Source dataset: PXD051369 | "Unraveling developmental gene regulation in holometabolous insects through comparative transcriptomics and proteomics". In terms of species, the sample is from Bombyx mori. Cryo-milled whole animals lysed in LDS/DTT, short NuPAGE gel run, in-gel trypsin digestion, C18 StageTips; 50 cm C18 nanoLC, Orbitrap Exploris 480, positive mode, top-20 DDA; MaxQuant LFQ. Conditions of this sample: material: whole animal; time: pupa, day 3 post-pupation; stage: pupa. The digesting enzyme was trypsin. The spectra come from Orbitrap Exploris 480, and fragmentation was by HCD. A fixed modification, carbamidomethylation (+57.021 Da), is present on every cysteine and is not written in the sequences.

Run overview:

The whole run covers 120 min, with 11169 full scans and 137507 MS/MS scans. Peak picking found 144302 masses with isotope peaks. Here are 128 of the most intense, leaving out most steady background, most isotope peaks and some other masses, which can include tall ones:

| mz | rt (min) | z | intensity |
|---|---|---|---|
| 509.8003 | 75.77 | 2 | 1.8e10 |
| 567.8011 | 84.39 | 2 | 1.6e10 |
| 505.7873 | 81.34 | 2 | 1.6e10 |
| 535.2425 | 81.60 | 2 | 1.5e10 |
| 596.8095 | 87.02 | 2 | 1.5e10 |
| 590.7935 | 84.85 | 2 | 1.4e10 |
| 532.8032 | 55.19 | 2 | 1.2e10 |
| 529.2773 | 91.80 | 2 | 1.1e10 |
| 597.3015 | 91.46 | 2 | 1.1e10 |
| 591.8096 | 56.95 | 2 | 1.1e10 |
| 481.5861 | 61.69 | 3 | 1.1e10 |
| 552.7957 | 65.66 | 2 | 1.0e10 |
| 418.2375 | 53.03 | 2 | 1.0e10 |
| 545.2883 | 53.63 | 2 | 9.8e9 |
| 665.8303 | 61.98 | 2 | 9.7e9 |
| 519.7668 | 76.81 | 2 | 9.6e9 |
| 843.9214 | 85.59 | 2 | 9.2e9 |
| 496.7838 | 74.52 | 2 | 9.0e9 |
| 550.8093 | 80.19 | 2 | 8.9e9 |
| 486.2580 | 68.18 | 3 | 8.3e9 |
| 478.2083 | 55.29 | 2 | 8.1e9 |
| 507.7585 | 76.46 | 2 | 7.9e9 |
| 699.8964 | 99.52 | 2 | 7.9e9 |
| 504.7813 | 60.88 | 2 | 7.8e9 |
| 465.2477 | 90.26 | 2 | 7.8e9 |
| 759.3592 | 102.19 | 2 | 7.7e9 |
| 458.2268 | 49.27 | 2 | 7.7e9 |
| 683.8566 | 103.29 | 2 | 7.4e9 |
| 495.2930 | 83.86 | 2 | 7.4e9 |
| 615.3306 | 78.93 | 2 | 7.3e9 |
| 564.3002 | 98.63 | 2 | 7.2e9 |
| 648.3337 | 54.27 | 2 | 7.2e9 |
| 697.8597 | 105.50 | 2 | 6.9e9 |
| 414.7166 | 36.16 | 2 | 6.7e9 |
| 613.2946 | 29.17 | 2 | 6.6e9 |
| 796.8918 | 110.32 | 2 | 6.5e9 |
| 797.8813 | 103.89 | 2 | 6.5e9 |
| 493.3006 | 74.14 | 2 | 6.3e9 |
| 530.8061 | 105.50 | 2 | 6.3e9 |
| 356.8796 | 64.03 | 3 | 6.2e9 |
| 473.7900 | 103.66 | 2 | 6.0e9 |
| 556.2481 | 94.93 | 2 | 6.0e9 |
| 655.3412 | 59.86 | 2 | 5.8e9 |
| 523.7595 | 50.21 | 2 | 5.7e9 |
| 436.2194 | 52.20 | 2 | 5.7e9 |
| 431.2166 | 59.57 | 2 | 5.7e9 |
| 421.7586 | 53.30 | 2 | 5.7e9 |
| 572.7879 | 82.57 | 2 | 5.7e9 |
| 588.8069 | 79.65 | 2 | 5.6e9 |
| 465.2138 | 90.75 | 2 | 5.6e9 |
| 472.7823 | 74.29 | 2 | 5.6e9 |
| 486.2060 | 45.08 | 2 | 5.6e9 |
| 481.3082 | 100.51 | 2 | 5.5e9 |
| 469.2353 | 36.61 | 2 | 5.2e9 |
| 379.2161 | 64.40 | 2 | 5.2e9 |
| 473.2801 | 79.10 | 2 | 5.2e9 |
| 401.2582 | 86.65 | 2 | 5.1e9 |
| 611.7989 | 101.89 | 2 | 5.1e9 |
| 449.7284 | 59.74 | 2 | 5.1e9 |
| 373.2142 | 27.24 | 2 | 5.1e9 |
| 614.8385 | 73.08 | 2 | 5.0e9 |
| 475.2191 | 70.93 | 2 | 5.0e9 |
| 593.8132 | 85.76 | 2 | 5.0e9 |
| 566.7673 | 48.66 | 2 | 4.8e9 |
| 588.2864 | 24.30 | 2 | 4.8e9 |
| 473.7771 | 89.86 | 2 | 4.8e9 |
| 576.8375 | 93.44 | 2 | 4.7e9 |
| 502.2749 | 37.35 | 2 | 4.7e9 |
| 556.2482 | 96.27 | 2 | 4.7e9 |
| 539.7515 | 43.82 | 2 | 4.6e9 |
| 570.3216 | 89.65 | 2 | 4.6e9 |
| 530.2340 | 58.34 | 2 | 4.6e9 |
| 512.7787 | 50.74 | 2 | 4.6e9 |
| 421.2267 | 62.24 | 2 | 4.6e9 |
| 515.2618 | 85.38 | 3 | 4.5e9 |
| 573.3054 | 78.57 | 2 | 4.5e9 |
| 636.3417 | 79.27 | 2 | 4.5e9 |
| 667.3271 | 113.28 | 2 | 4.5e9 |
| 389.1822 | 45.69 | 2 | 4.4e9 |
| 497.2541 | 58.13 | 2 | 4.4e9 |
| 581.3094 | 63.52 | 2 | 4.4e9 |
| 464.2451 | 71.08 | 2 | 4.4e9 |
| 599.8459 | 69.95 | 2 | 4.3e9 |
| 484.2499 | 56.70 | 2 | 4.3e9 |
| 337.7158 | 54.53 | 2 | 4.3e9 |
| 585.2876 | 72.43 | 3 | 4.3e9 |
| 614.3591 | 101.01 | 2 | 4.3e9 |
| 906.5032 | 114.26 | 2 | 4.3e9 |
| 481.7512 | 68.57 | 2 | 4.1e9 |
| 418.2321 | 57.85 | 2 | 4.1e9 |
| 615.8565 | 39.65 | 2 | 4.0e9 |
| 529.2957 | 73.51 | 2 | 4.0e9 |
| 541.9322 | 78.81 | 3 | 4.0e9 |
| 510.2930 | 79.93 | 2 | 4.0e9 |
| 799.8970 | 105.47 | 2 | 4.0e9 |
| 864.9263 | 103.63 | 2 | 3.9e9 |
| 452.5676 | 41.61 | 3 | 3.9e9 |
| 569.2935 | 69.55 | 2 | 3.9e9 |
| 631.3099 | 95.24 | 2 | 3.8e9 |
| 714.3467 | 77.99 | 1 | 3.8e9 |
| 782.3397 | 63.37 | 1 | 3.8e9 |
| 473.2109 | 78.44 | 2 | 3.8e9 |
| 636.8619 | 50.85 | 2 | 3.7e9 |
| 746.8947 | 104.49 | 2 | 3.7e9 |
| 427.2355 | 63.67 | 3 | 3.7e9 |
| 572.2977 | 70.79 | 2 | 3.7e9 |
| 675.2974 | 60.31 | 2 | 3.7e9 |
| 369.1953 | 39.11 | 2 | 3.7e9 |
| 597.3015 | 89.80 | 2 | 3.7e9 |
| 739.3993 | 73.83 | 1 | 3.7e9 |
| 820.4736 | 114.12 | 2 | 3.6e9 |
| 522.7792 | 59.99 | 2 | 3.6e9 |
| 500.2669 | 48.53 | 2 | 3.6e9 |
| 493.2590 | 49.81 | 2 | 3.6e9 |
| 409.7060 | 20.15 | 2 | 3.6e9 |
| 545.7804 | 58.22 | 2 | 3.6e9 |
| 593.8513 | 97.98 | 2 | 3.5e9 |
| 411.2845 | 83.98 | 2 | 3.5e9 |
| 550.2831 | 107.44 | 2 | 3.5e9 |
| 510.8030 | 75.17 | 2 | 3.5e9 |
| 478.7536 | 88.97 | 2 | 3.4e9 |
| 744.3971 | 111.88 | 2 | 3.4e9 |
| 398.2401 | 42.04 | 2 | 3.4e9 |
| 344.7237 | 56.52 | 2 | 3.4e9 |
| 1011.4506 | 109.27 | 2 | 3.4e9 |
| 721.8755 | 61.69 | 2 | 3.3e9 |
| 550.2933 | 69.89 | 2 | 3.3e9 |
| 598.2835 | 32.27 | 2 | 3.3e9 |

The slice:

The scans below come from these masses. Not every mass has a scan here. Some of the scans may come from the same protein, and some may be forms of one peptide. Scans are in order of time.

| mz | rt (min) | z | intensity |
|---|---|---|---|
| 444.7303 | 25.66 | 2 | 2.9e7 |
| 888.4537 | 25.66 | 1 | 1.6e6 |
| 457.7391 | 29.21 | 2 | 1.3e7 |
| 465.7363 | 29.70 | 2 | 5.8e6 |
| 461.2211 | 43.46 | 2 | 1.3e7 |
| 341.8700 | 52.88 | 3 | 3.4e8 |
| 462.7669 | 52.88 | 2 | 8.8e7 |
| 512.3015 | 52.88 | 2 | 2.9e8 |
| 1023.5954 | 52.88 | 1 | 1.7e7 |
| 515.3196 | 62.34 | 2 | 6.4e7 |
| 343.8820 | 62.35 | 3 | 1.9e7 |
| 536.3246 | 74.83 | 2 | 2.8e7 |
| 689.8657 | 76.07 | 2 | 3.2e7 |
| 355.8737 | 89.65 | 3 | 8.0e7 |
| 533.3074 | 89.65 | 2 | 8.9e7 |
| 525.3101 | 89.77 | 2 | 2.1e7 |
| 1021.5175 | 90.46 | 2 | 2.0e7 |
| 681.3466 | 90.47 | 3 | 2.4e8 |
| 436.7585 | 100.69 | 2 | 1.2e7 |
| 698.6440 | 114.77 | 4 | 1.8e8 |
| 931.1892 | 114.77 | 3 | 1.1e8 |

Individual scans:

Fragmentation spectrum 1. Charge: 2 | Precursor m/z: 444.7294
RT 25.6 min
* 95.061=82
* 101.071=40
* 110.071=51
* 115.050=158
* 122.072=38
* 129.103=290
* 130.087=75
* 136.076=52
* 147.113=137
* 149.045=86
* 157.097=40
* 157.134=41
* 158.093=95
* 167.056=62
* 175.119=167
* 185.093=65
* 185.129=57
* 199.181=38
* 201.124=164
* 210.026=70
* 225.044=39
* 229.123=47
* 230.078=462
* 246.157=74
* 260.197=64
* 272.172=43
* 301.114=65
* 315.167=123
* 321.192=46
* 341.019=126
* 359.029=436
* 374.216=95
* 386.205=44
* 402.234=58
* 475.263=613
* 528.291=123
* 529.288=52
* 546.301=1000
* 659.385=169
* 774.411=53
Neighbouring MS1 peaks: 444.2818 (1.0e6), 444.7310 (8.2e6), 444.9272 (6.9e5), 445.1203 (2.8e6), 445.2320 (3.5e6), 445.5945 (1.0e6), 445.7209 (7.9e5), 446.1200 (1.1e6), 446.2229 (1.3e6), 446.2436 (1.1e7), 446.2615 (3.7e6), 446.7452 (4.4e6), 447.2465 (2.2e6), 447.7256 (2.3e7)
Matches: {"GGDLATQAR": "almost certain"}
Source protein: Elongation factor 1-gamma (692391, A0A8R2DL95)
Peak labels: imm. Q = 101.07 | b2 = 115.05 | internal LA-CO = 157.13 | y1-NH3 = 158.09 | y1 = 175.12 | internal LA = 185.13 | b3 = 230.08 | y2 = 246.16 | y6-H2O^2 = 321.19 | y3 = 374.22 | y4 = 475.26 | y5-H2O = 528.29 | y5 = 546.30 | y6 = 659.39 | y7 = 774.41

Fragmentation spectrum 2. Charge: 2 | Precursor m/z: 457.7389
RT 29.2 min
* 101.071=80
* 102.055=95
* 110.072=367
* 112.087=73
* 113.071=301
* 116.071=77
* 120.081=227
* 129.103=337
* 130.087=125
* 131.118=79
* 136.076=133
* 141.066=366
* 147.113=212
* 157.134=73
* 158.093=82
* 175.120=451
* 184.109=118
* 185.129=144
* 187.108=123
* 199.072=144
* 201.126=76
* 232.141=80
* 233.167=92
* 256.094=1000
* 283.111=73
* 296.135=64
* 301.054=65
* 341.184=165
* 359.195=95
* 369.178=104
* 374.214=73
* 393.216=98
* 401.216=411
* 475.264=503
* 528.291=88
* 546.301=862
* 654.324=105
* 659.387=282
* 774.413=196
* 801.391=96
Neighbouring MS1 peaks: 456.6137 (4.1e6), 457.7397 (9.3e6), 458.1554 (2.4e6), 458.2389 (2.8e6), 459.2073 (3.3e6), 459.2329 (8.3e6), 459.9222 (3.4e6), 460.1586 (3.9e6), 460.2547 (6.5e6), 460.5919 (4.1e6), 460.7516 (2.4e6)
Against scan 1, this peptide measures about 26.02 Da heavier. Recurring here: that scan's y1, y3, y4, y5, y6 and y7. Moved by the same mass: scan 1's b2 to 141.07, b3 to 256.09.
Matches: {"(+26.02)-GGDLATQAR": "highly likely"}
Source protein: Elongation factor 1-gamma (692391, A0A8R2DL95)
Peak labels: imm. Q = 101.07 | imm. R-NH3 = 112.09 | a2 = 113.07 | b2 = 141.07 | internal LA-CO = 157.13 | y1-NH3 = 158.09 | y1 = 175.12 | internal LA = 185.13 | b3 = 256.09 | a4 = 341.18 | b4 = 369.18 | y3 = 374.21 | y4 = 475.26 | y5-H2O = 528.29 | y5 = 546.30 | y6 = 659.39 | y7 = 774.41

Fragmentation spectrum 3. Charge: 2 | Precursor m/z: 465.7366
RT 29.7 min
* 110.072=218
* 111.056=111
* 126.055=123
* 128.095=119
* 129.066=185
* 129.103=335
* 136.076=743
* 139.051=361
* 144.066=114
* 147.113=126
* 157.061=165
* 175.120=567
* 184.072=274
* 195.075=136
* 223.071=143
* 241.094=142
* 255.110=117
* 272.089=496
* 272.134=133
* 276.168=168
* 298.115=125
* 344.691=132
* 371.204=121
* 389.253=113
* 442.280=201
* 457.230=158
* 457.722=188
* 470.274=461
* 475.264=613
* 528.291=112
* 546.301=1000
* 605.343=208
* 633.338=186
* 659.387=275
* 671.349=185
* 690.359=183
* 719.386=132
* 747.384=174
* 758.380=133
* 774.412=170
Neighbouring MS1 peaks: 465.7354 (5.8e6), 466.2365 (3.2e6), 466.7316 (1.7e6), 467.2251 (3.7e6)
Against scan 1, this peptide measures about 42.01 Da heavier. The peaks in common include scan 1's y1, y4, y5, y6 and y7. Shifted by that mass: that scan's b2 to 157.06, b3 to 272.09.
Matches: {"(+42.01)-GGDLATQAR": "highly likely"}
Source protein: Elongation factor 1-gamma (692391, A0A8R2DL95)
Peak labels: a2 = 129.07 | b2-H2O = 139.05 | b2 = 157.06 | y1 = 175.12 | b3 = 272.09 | y4 = 475.26 | y5-H2O = 528.29 | y5 = 546.30 | y6 = 659.39 | y7 = 774.41

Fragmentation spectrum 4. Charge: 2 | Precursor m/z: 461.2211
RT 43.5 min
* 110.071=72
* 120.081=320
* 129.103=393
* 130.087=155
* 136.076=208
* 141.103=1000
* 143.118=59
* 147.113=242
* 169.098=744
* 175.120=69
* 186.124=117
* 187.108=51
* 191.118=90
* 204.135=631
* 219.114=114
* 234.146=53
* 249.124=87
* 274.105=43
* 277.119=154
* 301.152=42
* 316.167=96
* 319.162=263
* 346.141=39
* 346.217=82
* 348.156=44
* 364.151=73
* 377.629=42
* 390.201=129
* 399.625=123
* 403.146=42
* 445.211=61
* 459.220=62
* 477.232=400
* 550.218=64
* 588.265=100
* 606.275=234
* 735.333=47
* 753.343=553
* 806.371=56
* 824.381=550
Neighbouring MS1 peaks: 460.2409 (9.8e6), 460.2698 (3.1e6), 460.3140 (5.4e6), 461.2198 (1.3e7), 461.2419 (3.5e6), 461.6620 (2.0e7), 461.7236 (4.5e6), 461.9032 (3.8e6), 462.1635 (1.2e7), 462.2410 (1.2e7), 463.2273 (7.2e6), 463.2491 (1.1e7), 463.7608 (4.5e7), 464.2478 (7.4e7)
Matches: {"PAFESADGK": "almost certain"}
Source protein: Elongation factor 1-gamma (692391, A0A8R2DL95)
Peak labels: imm. F = 120.08 | y1-H2O = 129.10 | y1-NH3 = 130.09 | a2 = 141.10 | y1 = 147.11 | b2 = 169.10 | y2-H2O = 186.12 | y2-NH3 = 187.11 | internal AF-CO = 191.12 | y2 = 204.14 | internal AF = 219.11 | internal FE-CO = 249.12 | internal SAD = 274.11 | internal FE = 277.12 | y3-H2O = 301.15 | b3 = 316.17 | y3 = 319.16 | internal FES-H2O = 346.14 | internal AFE = 348.16 | internal FES = 364.15 | y4 = 390.20 | internal ESAD = 403.15 | b4 = 445.21 | y5-H2O = 459.22 | y5 = 477.23 | y6-H2O = 588.27 | y6 = 606.28 | y7-H2O = 735.33 | y7 = 753.34 | y8-H2O = 806.37 | y8 = 824.38

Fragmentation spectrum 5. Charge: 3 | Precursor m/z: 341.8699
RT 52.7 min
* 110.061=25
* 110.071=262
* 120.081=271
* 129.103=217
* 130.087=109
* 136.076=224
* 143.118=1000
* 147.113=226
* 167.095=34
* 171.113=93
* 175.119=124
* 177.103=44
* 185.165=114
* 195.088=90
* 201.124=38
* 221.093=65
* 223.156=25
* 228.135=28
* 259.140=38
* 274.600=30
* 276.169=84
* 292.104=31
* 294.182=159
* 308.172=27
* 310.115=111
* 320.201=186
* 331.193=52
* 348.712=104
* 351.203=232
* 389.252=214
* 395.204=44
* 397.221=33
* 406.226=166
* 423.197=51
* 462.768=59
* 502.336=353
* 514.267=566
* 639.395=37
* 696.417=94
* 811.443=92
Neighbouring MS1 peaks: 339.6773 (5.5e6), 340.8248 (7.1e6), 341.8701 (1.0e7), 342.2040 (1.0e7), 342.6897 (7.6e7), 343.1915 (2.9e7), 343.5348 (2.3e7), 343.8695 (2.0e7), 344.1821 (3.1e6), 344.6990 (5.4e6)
Matches: {"VLDGHLLTR": "almost certain"}
Source protein: Elongation factor 1-gamma (692391, A0A8R2DL95)
Peak labels: imm. H = 110.07 | y1 = 175.12 | a2 = 185.17 | y2-NH3 = 259.14 | y2 = 276.17 | internal GHL = 308.17 | internal DGH = 310.12 | y5^2 = 320.20 | y6^2 = 348.71 | y3 = 389.25 | y7-H2O^2 = 397.22 | y7^2 = 406.23 | internal LDGH = 423.20 | y8^2 = 462.77 | y4 = 502.34 | y5 = 639.40 | y6 = 696.42 | y7 = 811.44

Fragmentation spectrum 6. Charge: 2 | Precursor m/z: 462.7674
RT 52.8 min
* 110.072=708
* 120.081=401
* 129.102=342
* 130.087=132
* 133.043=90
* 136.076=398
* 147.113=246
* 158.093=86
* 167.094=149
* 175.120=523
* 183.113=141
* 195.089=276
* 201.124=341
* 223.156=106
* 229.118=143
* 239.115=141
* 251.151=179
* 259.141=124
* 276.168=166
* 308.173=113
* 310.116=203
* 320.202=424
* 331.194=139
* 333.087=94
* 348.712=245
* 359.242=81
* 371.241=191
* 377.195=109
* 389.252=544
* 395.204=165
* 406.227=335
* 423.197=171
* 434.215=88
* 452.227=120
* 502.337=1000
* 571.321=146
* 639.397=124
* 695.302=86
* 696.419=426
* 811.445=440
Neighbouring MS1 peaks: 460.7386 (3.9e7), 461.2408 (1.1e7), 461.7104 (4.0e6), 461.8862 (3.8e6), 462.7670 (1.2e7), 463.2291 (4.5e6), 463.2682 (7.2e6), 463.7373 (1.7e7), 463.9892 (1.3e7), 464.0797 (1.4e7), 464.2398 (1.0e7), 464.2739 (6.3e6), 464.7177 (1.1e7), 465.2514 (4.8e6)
Against scan 5, the neutral mass is about 99.07 Da lighter. The two peak together, so the shorter may have broken off the longer in the ion source. Recurring here: scan 5's y3, y4, y5, y5^2, y6, y6^2, y7 and y7^2.
Matches: {"LDGHLLTR": "almost certain"}
Source protein: Elongation factor 1-gamma (692391, A0A8R2DL95)
Peak labels: imm. H = 110.07 | y1-NH3 = 158.09 | internal GH-CO = 167.09 | y1 = 175.12 | internal GH = 195.09 | a2 = 201.12 | internal HL-CO = 223.16 | b2 = 229.12 | internal HL = 251.15 | y2-NH3 = 259.14 | y2 = 276.17 | internal GHL = 308.17 | internal DGH = 310.12 | y5^2 = 320.20 | y6^2 = 348.71 | y3-H2O = 371.24 | y3 = 389.25 | a4 = 395.20 | y7^2 = 406.23 | b4 = 423.20 | y4 = 502.34 | y5 = 639.40 | y6 = 696.42 | y7 = 811.45

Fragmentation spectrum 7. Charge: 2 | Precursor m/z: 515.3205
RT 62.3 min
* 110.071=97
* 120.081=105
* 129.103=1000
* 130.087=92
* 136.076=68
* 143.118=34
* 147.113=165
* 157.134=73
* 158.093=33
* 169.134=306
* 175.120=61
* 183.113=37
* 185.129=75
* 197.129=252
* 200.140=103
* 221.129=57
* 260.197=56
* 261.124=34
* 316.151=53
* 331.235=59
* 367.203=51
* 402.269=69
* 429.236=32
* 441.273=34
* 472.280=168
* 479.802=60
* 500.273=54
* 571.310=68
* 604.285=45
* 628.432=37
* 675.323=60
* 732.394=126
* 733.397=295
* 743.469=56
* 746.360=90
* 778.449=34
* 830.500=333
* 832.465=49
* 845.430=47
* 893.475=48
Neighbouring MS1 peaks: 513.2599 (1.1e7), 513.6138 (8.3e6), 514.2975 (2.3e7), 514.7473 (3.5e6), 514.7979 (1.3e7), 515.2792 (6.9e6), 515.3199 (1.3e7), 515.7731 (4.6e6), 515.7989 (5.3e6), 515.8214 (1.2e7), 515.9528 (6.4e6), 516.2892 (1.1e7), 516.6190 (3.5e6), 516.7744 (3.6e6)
Matches: {"AKSDLLAALK": "almost certain"}
Source protein: Elongation factor 1-gamma (692391, A0A8R2DL95)
Peak labels: y1-H2O = 129.10 | y1-NH3 = 130.09 | y1 = 147.11 | b2-NH3 = 183.11 | b2 = 200.14 | y2 = 260.20 | internal SDL = 316.15 | y3 = 331.24 | y4 = 402.27 | internal SDLL = 429.24 | y9^2 = 479.80 | y7 = 743.47 | y8 = 830.50
Likely interfering peptide: ALVAAGWEGR, 2+, precursor 515.28. Ions: y1 = 175.12 | b2 = 185.13 | y5 = 604.29 | y6 = 675.32 | y7 = 746.36 | y8 = 845.43

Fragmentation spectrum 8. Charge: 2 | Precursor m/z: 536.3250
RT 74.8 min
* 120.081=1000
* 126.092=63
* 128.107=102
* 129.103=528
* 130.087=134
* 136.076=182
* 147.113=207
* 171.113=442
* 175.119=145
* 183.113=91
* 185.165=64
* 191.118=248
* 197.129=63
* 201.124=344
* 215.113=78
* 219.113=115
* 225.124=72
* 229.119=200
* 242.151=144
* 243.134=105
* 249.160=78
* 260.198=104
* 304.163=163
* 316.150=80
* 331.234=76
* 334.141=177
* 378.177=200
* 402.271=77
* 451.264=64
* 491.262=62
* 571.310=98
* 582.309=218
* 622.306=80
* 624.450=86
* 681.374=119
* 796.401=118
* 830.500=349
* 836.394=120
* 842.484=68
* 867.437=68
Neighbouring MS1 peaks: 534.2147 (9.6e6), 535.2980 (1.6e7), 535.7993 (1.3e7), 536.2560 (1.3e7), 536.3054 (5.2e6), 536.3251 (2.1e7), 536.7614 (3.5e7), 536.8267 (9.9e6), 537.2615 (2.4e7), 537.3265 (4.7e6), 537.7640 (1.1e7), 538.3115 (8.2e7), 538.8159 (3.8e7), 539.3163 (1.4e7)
Relative to scan 7, this peptide measures about 42.01 Da heavier. Recurring here: that scan's y1, y2, y3, y4 and y8. Shifted by that mass: that scan's b2 to 242.15.
Matches: {"(+42.01)-AKSDLLAALK": "more likely than not"}
Source protein: Elongation factor 1-gamma (692391, A0A8R2DL95), if the peptide is right
Peak labels: y1-H2O = 129.10 | y1-NH3 = 130.09 | y1 = 147.11 | b2-NH3 = 225.12 | b2 = 242.15 | y2 = 260.20 | y3 = 331.23 | y4 = 402.27 | y8 = 830.50

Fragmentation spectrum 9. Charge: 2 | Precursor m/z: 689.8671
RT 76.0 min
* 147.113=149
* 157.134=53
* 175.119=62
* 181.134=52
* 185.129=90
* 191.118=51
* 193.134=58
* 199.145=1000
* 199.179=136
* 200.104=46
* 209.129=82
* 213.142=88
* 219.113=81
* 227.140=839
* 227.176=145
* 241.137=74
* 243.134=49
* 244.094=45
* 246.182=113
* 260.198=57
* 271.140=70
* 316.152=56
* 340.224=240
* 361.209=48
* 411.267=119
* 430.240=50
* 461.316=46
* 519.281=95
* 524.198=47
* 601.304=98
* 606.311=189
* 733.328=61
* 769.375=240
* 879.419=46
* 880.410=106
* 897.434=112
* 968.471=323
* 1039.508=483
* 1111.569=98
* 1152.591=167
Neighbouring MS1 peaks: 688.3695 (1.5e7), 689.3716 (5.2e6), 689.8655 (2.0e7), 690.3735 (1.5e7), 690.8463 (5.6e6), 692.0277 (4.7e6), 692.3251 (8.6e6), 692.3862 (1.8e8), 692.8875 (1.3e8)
Matches: {"(+42.01)-ALIAAQYSGTDVK": "more likely than not"}
Source protein: Elongation factor 1-gamma (692391, A0A8R2DL95), if the peptide is right
Peak labels: y1 = 147.11 | internal IA-CO = 157.13 | internal IA = 185.13 | a2 = 199.15 | internal LI-CO = 199.18 | internal AQ = 200.10 | b2-H2O = 209.13 | b2 = 227.14 | internal LI = 227.18 | y2 = 246.18 | internal AAQ = 271.14 | internal TDV = 316.15 | b3 = 340.22 | y3 = 361.21 | y5 = 519.28 | y6 = 606.31 | y7 = 769.38 | y8-H2O = 879.42 | y8-NH3 = 880.41 | y8 = 897.43 | y9 = 968.47 | y10 = 1039.51 | y11 = 1152.59

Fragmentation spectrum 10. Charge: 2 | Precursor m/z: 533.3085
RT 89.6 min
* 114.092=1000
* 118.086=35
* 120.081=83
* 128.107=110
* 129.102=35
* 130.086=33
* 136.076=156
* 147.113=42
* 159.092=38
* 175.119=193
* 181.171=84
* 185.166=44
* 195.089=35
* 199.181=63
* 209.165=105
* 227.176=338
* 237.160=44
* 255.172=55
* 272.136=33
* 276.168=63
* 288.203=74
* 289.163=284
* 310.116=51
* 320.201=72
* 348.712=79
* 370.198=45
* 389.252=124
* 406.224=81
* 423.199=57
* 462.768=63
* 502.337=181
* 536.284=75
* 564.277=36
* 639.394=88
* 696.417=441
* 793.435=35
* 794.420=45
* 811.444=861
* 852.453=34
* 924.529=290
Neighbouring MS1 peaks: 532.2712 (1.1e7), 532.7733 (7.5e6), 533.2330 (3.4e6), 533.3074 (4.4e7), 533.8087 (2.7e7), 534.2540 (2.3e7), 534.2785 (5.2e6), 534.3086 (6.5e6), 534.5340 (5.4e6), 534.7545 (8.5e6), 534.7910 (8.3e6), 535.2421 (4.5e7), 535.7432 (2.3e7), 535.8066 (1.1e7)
Relative to scan 5, the neutral mass is about 42.01 Da heavier. Recurring here: that scan's y4, y5, y5^2, y6, y6^2, y7, y7^2 and y8^2.
Matches: {"(+42.01)-VLDGHLLTR": "highly likely"}
Source protein: Elongation factor 1-gamma (692391, A0A8R2DL95)
Peak labels: a1 = 114.09 | y1 = 175.12 | internal GH = 195.09 | a2 = 227.18 | b2-H2O = 237.16 | b2 = 255.17 | y2 = 276.17 | internal DGH = 310.12 | y5^2 = 320.20 | y6^2 = 348.71 | b3 = 370.20 | y3 = 389.25 | y7^2 = 406.22 | internal LDGH = 423.20 | y8^2 = 462.77 | y4 = 502.34 | a5 = 536.28 | b5 = 564.28 | y5 = 639.39 | y6 = 696.42 | y7-H2O = 793.44 | y7-NH3 = 794.42 | y7 = 811.44 | y8 = 924.53

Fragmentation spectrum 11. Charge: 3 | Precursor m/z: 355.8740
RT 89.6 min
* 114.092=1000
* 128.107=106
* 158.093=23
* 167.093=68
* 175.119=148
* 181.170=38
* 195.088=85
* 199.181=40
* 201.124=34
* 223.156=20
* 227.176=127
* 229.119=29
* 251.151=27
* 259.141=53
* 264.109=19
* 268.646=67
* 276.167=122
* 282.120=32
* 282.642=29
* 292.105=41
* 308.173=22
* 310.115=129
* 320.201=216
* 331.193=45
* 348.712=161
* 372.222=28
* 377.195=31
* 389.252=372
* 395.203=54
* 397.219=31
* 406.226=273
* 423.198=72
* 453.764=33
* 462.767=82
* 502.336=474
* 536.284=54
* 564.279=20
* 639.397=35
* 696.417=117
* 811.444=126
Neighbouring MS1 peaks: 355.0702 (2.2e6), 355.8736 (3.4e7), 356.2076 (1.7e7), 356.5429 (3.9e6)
The same neutral mass as scan 10, at another charge and at about the same time. The peaks in common include scan 10's y4, y5, y5^2, y6, y6^2, y7, y7^2 and y8^2.
Matches: {"(+42.01)-VLDGHLLTR": "highly likely"}
Source protein: Elongation factor 1-gamma (692391, A0A8R2DL95)
Peak labels: a1 = 114.09 | y1-NH3 = 158.09 | internal GH-CO = 167.09 | y1 = 175.12 | internal GH = 195.09 | internal LD-CO = 201.12 | internal HL-CO = 223.16 | a2 = 227.18 | internal LD = 229.12 | internal HL = 251.15 | y2-NH3 = 259.14 | y2 = 276.17 | b5^2 = 282.64 | internal GHL = 308.17 | internal DGH = 310.12 | y5^2 = 320.20 | y6^2 = 348.71 | y3-NH3 = 372.22 | y3 = 389.25 | y7-H2O^2 = 397.22 | y7^2 = 406.23 | internal LDGH = 423.20 | y8-H2O^2 = 453.76 | y8^2 = 462.77 | y4 = 502.34 | a5 = 536.28 | b5 = 564.28 | y5 = 639.40 | y6 = 696.42 | y7 = 811.44

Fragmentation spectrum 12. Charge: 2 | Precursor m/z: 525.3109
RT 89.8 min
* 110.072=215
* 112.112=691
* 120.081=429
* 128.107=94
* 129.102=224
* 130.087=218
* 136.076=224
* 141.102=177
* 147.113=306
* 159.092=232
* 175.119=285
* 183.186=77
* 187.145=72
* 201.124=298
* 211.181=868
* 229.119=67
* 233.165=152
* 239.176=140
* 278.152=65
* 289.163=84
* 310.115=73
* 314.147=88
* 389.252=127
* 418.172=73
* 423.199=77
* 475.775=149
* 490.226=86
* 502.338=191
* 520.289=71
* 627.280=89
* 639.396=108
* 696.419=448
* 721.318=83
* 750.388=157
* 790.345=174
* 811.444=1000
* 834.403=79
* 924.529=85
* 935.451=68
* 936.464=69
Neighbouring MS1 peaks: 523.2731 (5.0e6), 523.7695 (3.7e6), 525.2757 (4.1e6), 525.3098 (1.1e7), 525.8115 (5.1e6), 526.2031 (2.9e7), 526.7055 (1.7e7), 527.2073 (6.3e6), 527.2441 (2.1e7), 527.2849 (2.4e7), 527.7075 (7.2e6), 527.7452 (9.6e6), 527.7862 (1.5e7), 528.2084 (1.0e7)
Compared with scan 5, this peptide measures about 26.02 Da heavier. The peaks in common include scan 5's y1, y3, y4, y5, y6 and y7.
Matches: {"(+26.02)-VLDGHLLTR": "more likely than not"}
Source protein: Elongation factor 1-gamma (692391, A0A8R2DL95), if the peptide is right
Peak labels: imm. H = 110.07 | y1 = 175.12 | internal LD-CO = 201.12 | a2 = 211.18 | internal LD = 229.12 | b2 = 239.18 | internal DGH = 310.12 | y3 = 389.25 | internal LDGH = 423.20 | y4 = 502.34 | y5 = 639.40 | y6 = 696.42 | y7 = 811.44 | y8 = 924.53

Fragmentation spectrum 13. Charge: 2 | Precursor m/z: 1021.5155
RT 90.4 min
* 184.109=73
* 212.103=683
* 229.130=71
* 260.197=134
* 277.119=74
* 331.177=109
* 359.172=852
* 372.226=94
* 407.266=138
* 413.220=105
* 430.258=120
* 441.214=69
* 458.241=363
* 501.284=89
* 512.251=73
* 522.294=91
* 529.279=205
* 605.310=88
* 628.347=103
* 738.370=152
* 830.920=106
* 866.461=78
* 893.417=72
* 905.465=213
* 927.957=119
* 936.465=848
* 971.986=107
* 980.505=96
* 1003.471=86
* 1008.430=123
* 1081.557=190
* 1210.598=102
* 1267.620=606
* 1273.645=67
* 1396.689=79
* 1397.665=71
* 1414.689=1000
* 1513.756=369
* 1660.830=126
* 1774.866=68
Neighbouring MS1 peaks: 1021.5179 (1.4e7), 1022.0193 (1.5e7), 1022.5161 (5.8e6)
Matches: {"VAPNFVFGETNKSEDFLK": "almost certain"}
Source protein: Elongation factor 1-gamma (692391, A0A8R2DL95)
Peak labels: internal PN-CO = 184.11 | internal PN = 212.10 | y2 = 260.20 | internal PNF = 359.17 | y3 = 407.27 | internal PNFV = 458.24 | a5 = 501.28 | b5-NH3 = 512.25 | y4 = 522.29 | b5 = 529.28 | internal PNFVF = 605.31 | b6 = 628.35 | y6 = 738.37 | y14^2 = 830.92 | y7 = 866.46 | y16-NH3^2 = 927.96 | y16^2 = 936.47 | y17^2 = 971.99 | y8 = 980.51 | y9 = 1081.56 | y10 = 1210.60 | y11 = 1267.62 | y12-H2O = 1396.69 | y12-NH3 = 1397.67 | y12 = 1414.69 | y13 = 1513.76 | y14 = 1660.83 | y15 = 1774.87

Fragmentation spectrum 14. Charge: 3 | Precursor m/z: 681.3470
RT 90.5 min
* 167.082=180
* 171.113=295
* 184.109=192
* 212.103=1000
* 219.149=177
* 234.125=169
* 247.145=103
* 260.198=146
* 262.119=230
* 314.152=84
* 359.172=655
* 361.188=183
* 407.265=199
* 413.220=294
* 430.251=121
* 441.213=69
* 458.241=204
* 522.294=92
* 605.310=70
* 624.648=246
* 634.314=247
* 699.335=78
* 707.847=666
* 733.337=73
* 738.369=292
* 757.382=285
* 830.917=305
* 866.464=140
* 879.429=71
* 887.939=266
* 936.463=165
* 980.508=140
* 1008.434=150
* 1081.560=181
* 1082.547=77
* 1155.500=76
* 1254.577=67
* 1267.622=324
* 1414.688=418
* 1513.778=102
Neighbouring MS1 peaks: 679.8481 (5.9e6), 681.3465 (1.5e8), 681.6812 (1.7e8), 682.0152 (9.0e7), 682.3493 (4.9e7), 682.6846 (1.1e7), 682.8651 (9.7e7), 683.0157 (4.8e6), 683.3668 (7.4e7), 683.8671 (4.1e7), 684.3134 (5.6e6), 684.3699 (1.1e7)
The same neutral mass as scan 13, at another charge and at about the same time. Shared peaks include that scan's y6, y7, y8, y9, y11, y12, y14^2 and y16^2.
Matches: {"VAPNFVFGETNKSEDFLK": "almost certain"}
Source protein: Elongation factor 1-gamma (692391, A0A8R2DL95)
Peak labels: b2 = 171.11 | internal PN-CO = 184.11 | internal PN = 212.10 | internal FV-CO = 219.15 | internal NF-CO = 234.13 | internal FV = 247.15 | y2 = 260.20 | internal NF = 262.12 | internal PNF = 359.17 | internal NFV = 361.19 | y3 = 407.27 | internal PNFV = 458.24 | y4 = 522.29 | internal PNFVF = 605.31 | y16^3 = 624.65 | y11^2 = 634.31 | y12-NH3^2 = 699.34 | y12^2 = 707.85 | y6 = 738.37 | y13^2 = 757.38 | y14^2 = 830.92 | y7 = 866.46 | y15-NH3^2 = 879.43 | y15^2 = 887.94 | y16^2 = 936.46 | y8 = 980.51 | y9 = 1081.56 | y11 = 1267.62 | y12 = 1414.69

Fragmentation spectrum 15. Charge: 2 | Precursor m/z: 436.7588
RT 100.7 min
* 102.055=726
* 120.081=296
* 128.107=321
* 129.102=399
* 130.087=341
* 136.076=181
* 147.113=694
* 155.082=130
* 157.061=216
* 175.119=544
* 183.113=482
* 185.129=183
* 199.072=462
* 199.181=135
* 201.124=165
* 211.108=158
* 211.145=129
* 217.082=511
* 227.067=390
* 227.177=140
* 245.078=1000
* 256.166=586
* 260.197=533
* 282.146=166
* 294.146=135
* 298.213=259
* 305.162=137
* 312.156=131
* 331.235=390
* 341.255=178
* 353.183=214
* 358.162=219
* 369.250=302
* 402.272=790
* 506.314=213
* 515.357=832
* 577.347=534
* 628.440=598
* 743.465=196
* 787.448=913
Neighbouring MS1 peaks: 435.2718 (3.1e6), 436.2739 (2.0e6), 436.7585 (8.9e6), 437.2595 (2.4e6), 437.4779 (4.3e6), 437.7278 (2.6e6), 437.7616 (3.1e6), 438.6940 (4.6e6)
Relative to scan 7, the neutral mass is about 157.12 Da lighter. Shared peaks include scan 7's y1, y2, y3, y4 and y7.
Matches: {"(+42.01)-SDLLAALK": "highly likely"}
Source protein: Elongation factor 1-gamma (692391, A0A8R2DL95)
Peak labels: a1 = 102.06 | y1-H2O = 129.10 | y1-NH3 = 130.09 | y1 = 147.11 | internal LA = 185.13 | internal LL-CO = 199.18 | a2 = 217.08 | b2-H2O = 227.07 | internal LL = 227.18 | b2 = 245.08 | internal LAA = 256.17 | y2 = 260.20 | internal LLA = 298.21 | y3 = 331.24 | b3 = 358.16 | internal LLAA = 369.25 | y4 = 402.27 | y5 = 515.36 | y6 = 628.44 | y7 = 743.47

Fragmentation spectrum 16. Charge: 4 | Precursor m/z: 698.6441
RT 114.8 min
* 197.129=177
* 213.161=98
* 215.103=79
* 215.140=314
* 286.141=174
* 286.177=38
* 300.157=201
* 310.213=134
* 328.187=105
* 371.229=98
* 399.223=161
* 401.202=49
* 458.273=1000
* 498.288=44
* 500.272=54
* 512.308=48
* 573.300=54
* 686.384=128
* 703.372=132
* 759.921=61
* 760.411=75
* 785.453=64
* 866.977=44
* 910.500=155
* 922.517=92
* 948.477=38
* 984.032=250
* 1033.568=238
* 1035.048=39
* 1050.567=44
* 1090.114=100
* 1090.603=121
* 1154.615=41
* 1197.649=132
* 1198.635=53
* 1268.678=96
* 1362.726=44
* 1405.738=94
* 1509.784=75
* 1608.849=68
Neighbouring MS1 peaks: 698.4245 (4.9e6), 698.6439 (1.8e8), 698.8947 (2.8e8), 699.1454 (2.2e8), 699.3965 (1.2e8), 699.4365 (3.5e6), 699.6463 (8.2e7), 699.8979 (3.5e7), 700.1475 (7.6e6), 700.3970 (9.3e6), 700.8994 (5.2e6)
Matches: {"ITLADVIVFSTLLHAFQHVLDPSVR": "almost certain"}
Source protein: Elongation factor 1-gamma (692391, A0A8R2DL95)
Peak labels: b2-H2O = 197.13 | internal VI = 213.16 | internal DV = 215.10 | b2 = 215.14 | internal ADV = 286.14 | internal TLA = 286.18 | internal LAD = 300.16 | b3-H2O = 310.21 | internal DVI = 328.19 | internal LADV = 399.22 | internal TLAD = 401.20 | y4 = 458.27 | y5 = 573.30 | y6 = 686.38 | y12^2 = 703.37 | y13^2 = 759.92 | y7 = 785.45 | y15^2 = 866.98 | y16^2 = 910.50 | y8 = 922.52 | y17^2 = 984.03 | y18^2 = 1033.57 | y9 = 1050.57 | y19^2 = 1090.11 | y10 = 1197.65 | y11 = 1268.68 | y12 = 1405.74

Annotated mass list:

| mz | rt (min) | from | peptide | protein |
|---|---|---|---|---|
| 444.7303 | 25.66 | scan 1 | GGDLATQAR | Elongation factor 1-gamma (A0A8R2DL95) |
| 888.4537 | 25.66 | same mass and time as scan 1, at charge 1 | GGDLATQAR | Elongation factor 1-gamma (A0A8R2DL95) |
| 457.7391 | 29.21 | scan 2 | (+26.02)-GGDLATQAR | Elongation factor 1-gamma (A0A8R2DL95) |
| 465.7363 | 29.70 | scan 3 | (+42.01)-GGDLATQAR | Elongation factor 1-gamma (A0A8R2DL95) |
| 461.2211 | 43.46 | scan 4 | PAFESADGK | Elongation factor 1-gamma (A0A8R2DL95) |
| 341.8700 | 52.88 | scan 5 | VLDGHLLTR | Elongation factor 1-gamma (A0A8R2DL95) |
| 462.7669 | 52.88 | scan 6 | LDGHLLTR | Elongation factor 1-gamma (A0A8R2DL95) |
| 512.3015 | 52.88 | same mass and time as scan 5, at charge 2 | VLDGHLLTR | Elongation factor 1-gamma (A0A8R2DL95) |
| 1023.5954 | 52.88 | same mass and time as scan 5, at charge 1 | VLDGHLLTR | Elongation factor 1-gamma (A0A8R2DL95) |
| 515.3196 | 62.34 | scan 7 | AKSDLLAALK | Elongation factor 1-gamma (A0A8R2DL95) |
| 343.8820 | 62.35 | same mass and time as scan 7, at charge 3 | AKSDLLAALK | Elongation factor 1-gamma (A0A8R2DL95) |
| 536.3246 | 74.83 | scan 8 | (+42.01)-AKSDLLAALK (uncertain) | Elongation factor 1-gamma (A0A8R2DL95), if the peptide is right |
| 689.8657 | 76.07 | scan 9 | (+42.01)-ALIAAQYSGTDVK (uncertain) | Elongation factor 1-gamma (A0A8R2DL95), if the peptide is right |
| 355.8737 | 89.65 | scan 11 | (+42.01)-VLDGHLLTR | Elongation factor 1-gamma (A0A8R2DL95) |
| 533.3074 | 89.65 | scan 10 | (+42.01)-VLDGHLLTR | Elongation factor 1-gamma (A0A8R2DL95) |
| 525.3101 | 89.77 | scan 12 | (+26.02)-VLDGHLLTR (uncertain) | Elongation factor 1-gamma (A0A8R2DL95), if the peptide is right |
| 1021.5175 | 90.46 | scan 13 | VAPNFVFGETNKSEDFLK | Elongation factor 1-gamma (A0A8R2DL95) |
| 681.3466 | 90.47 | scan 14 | VAPNFVFGETNKSEDFLK | Elongation factor 1-gamma (A0A8R2DL95) |
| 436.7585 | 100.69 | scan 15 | (+42.01)-SDLLAALK | Elongation factor 1-gamma (A0A8R2DL95) |
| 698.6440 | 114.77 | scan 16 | ITLADVIVFSTLLHAFQHVLDPSVR | Elongation factor 1-gamma (A0A8R2DL95) |
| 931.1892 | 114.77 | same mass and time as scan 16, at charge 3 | ITLADVIVFSTLLHAFQHVLDPSVR | Elongation factor 1-gamma (A0A8R2DL95) |

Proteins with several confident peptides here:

- Scans 1, 2, 3, 4, 5, 6, 7, 10, 11, 13, 14, 15 and 16: 8 peptides of Elongation factor 1-gamma (692391, A0A8R2DL95). These scans cover residues 76-93, 101-109, 129-137, 174-192 and 200-224 of its 468 residues. Scans 8, 9 and 12 may belong here too.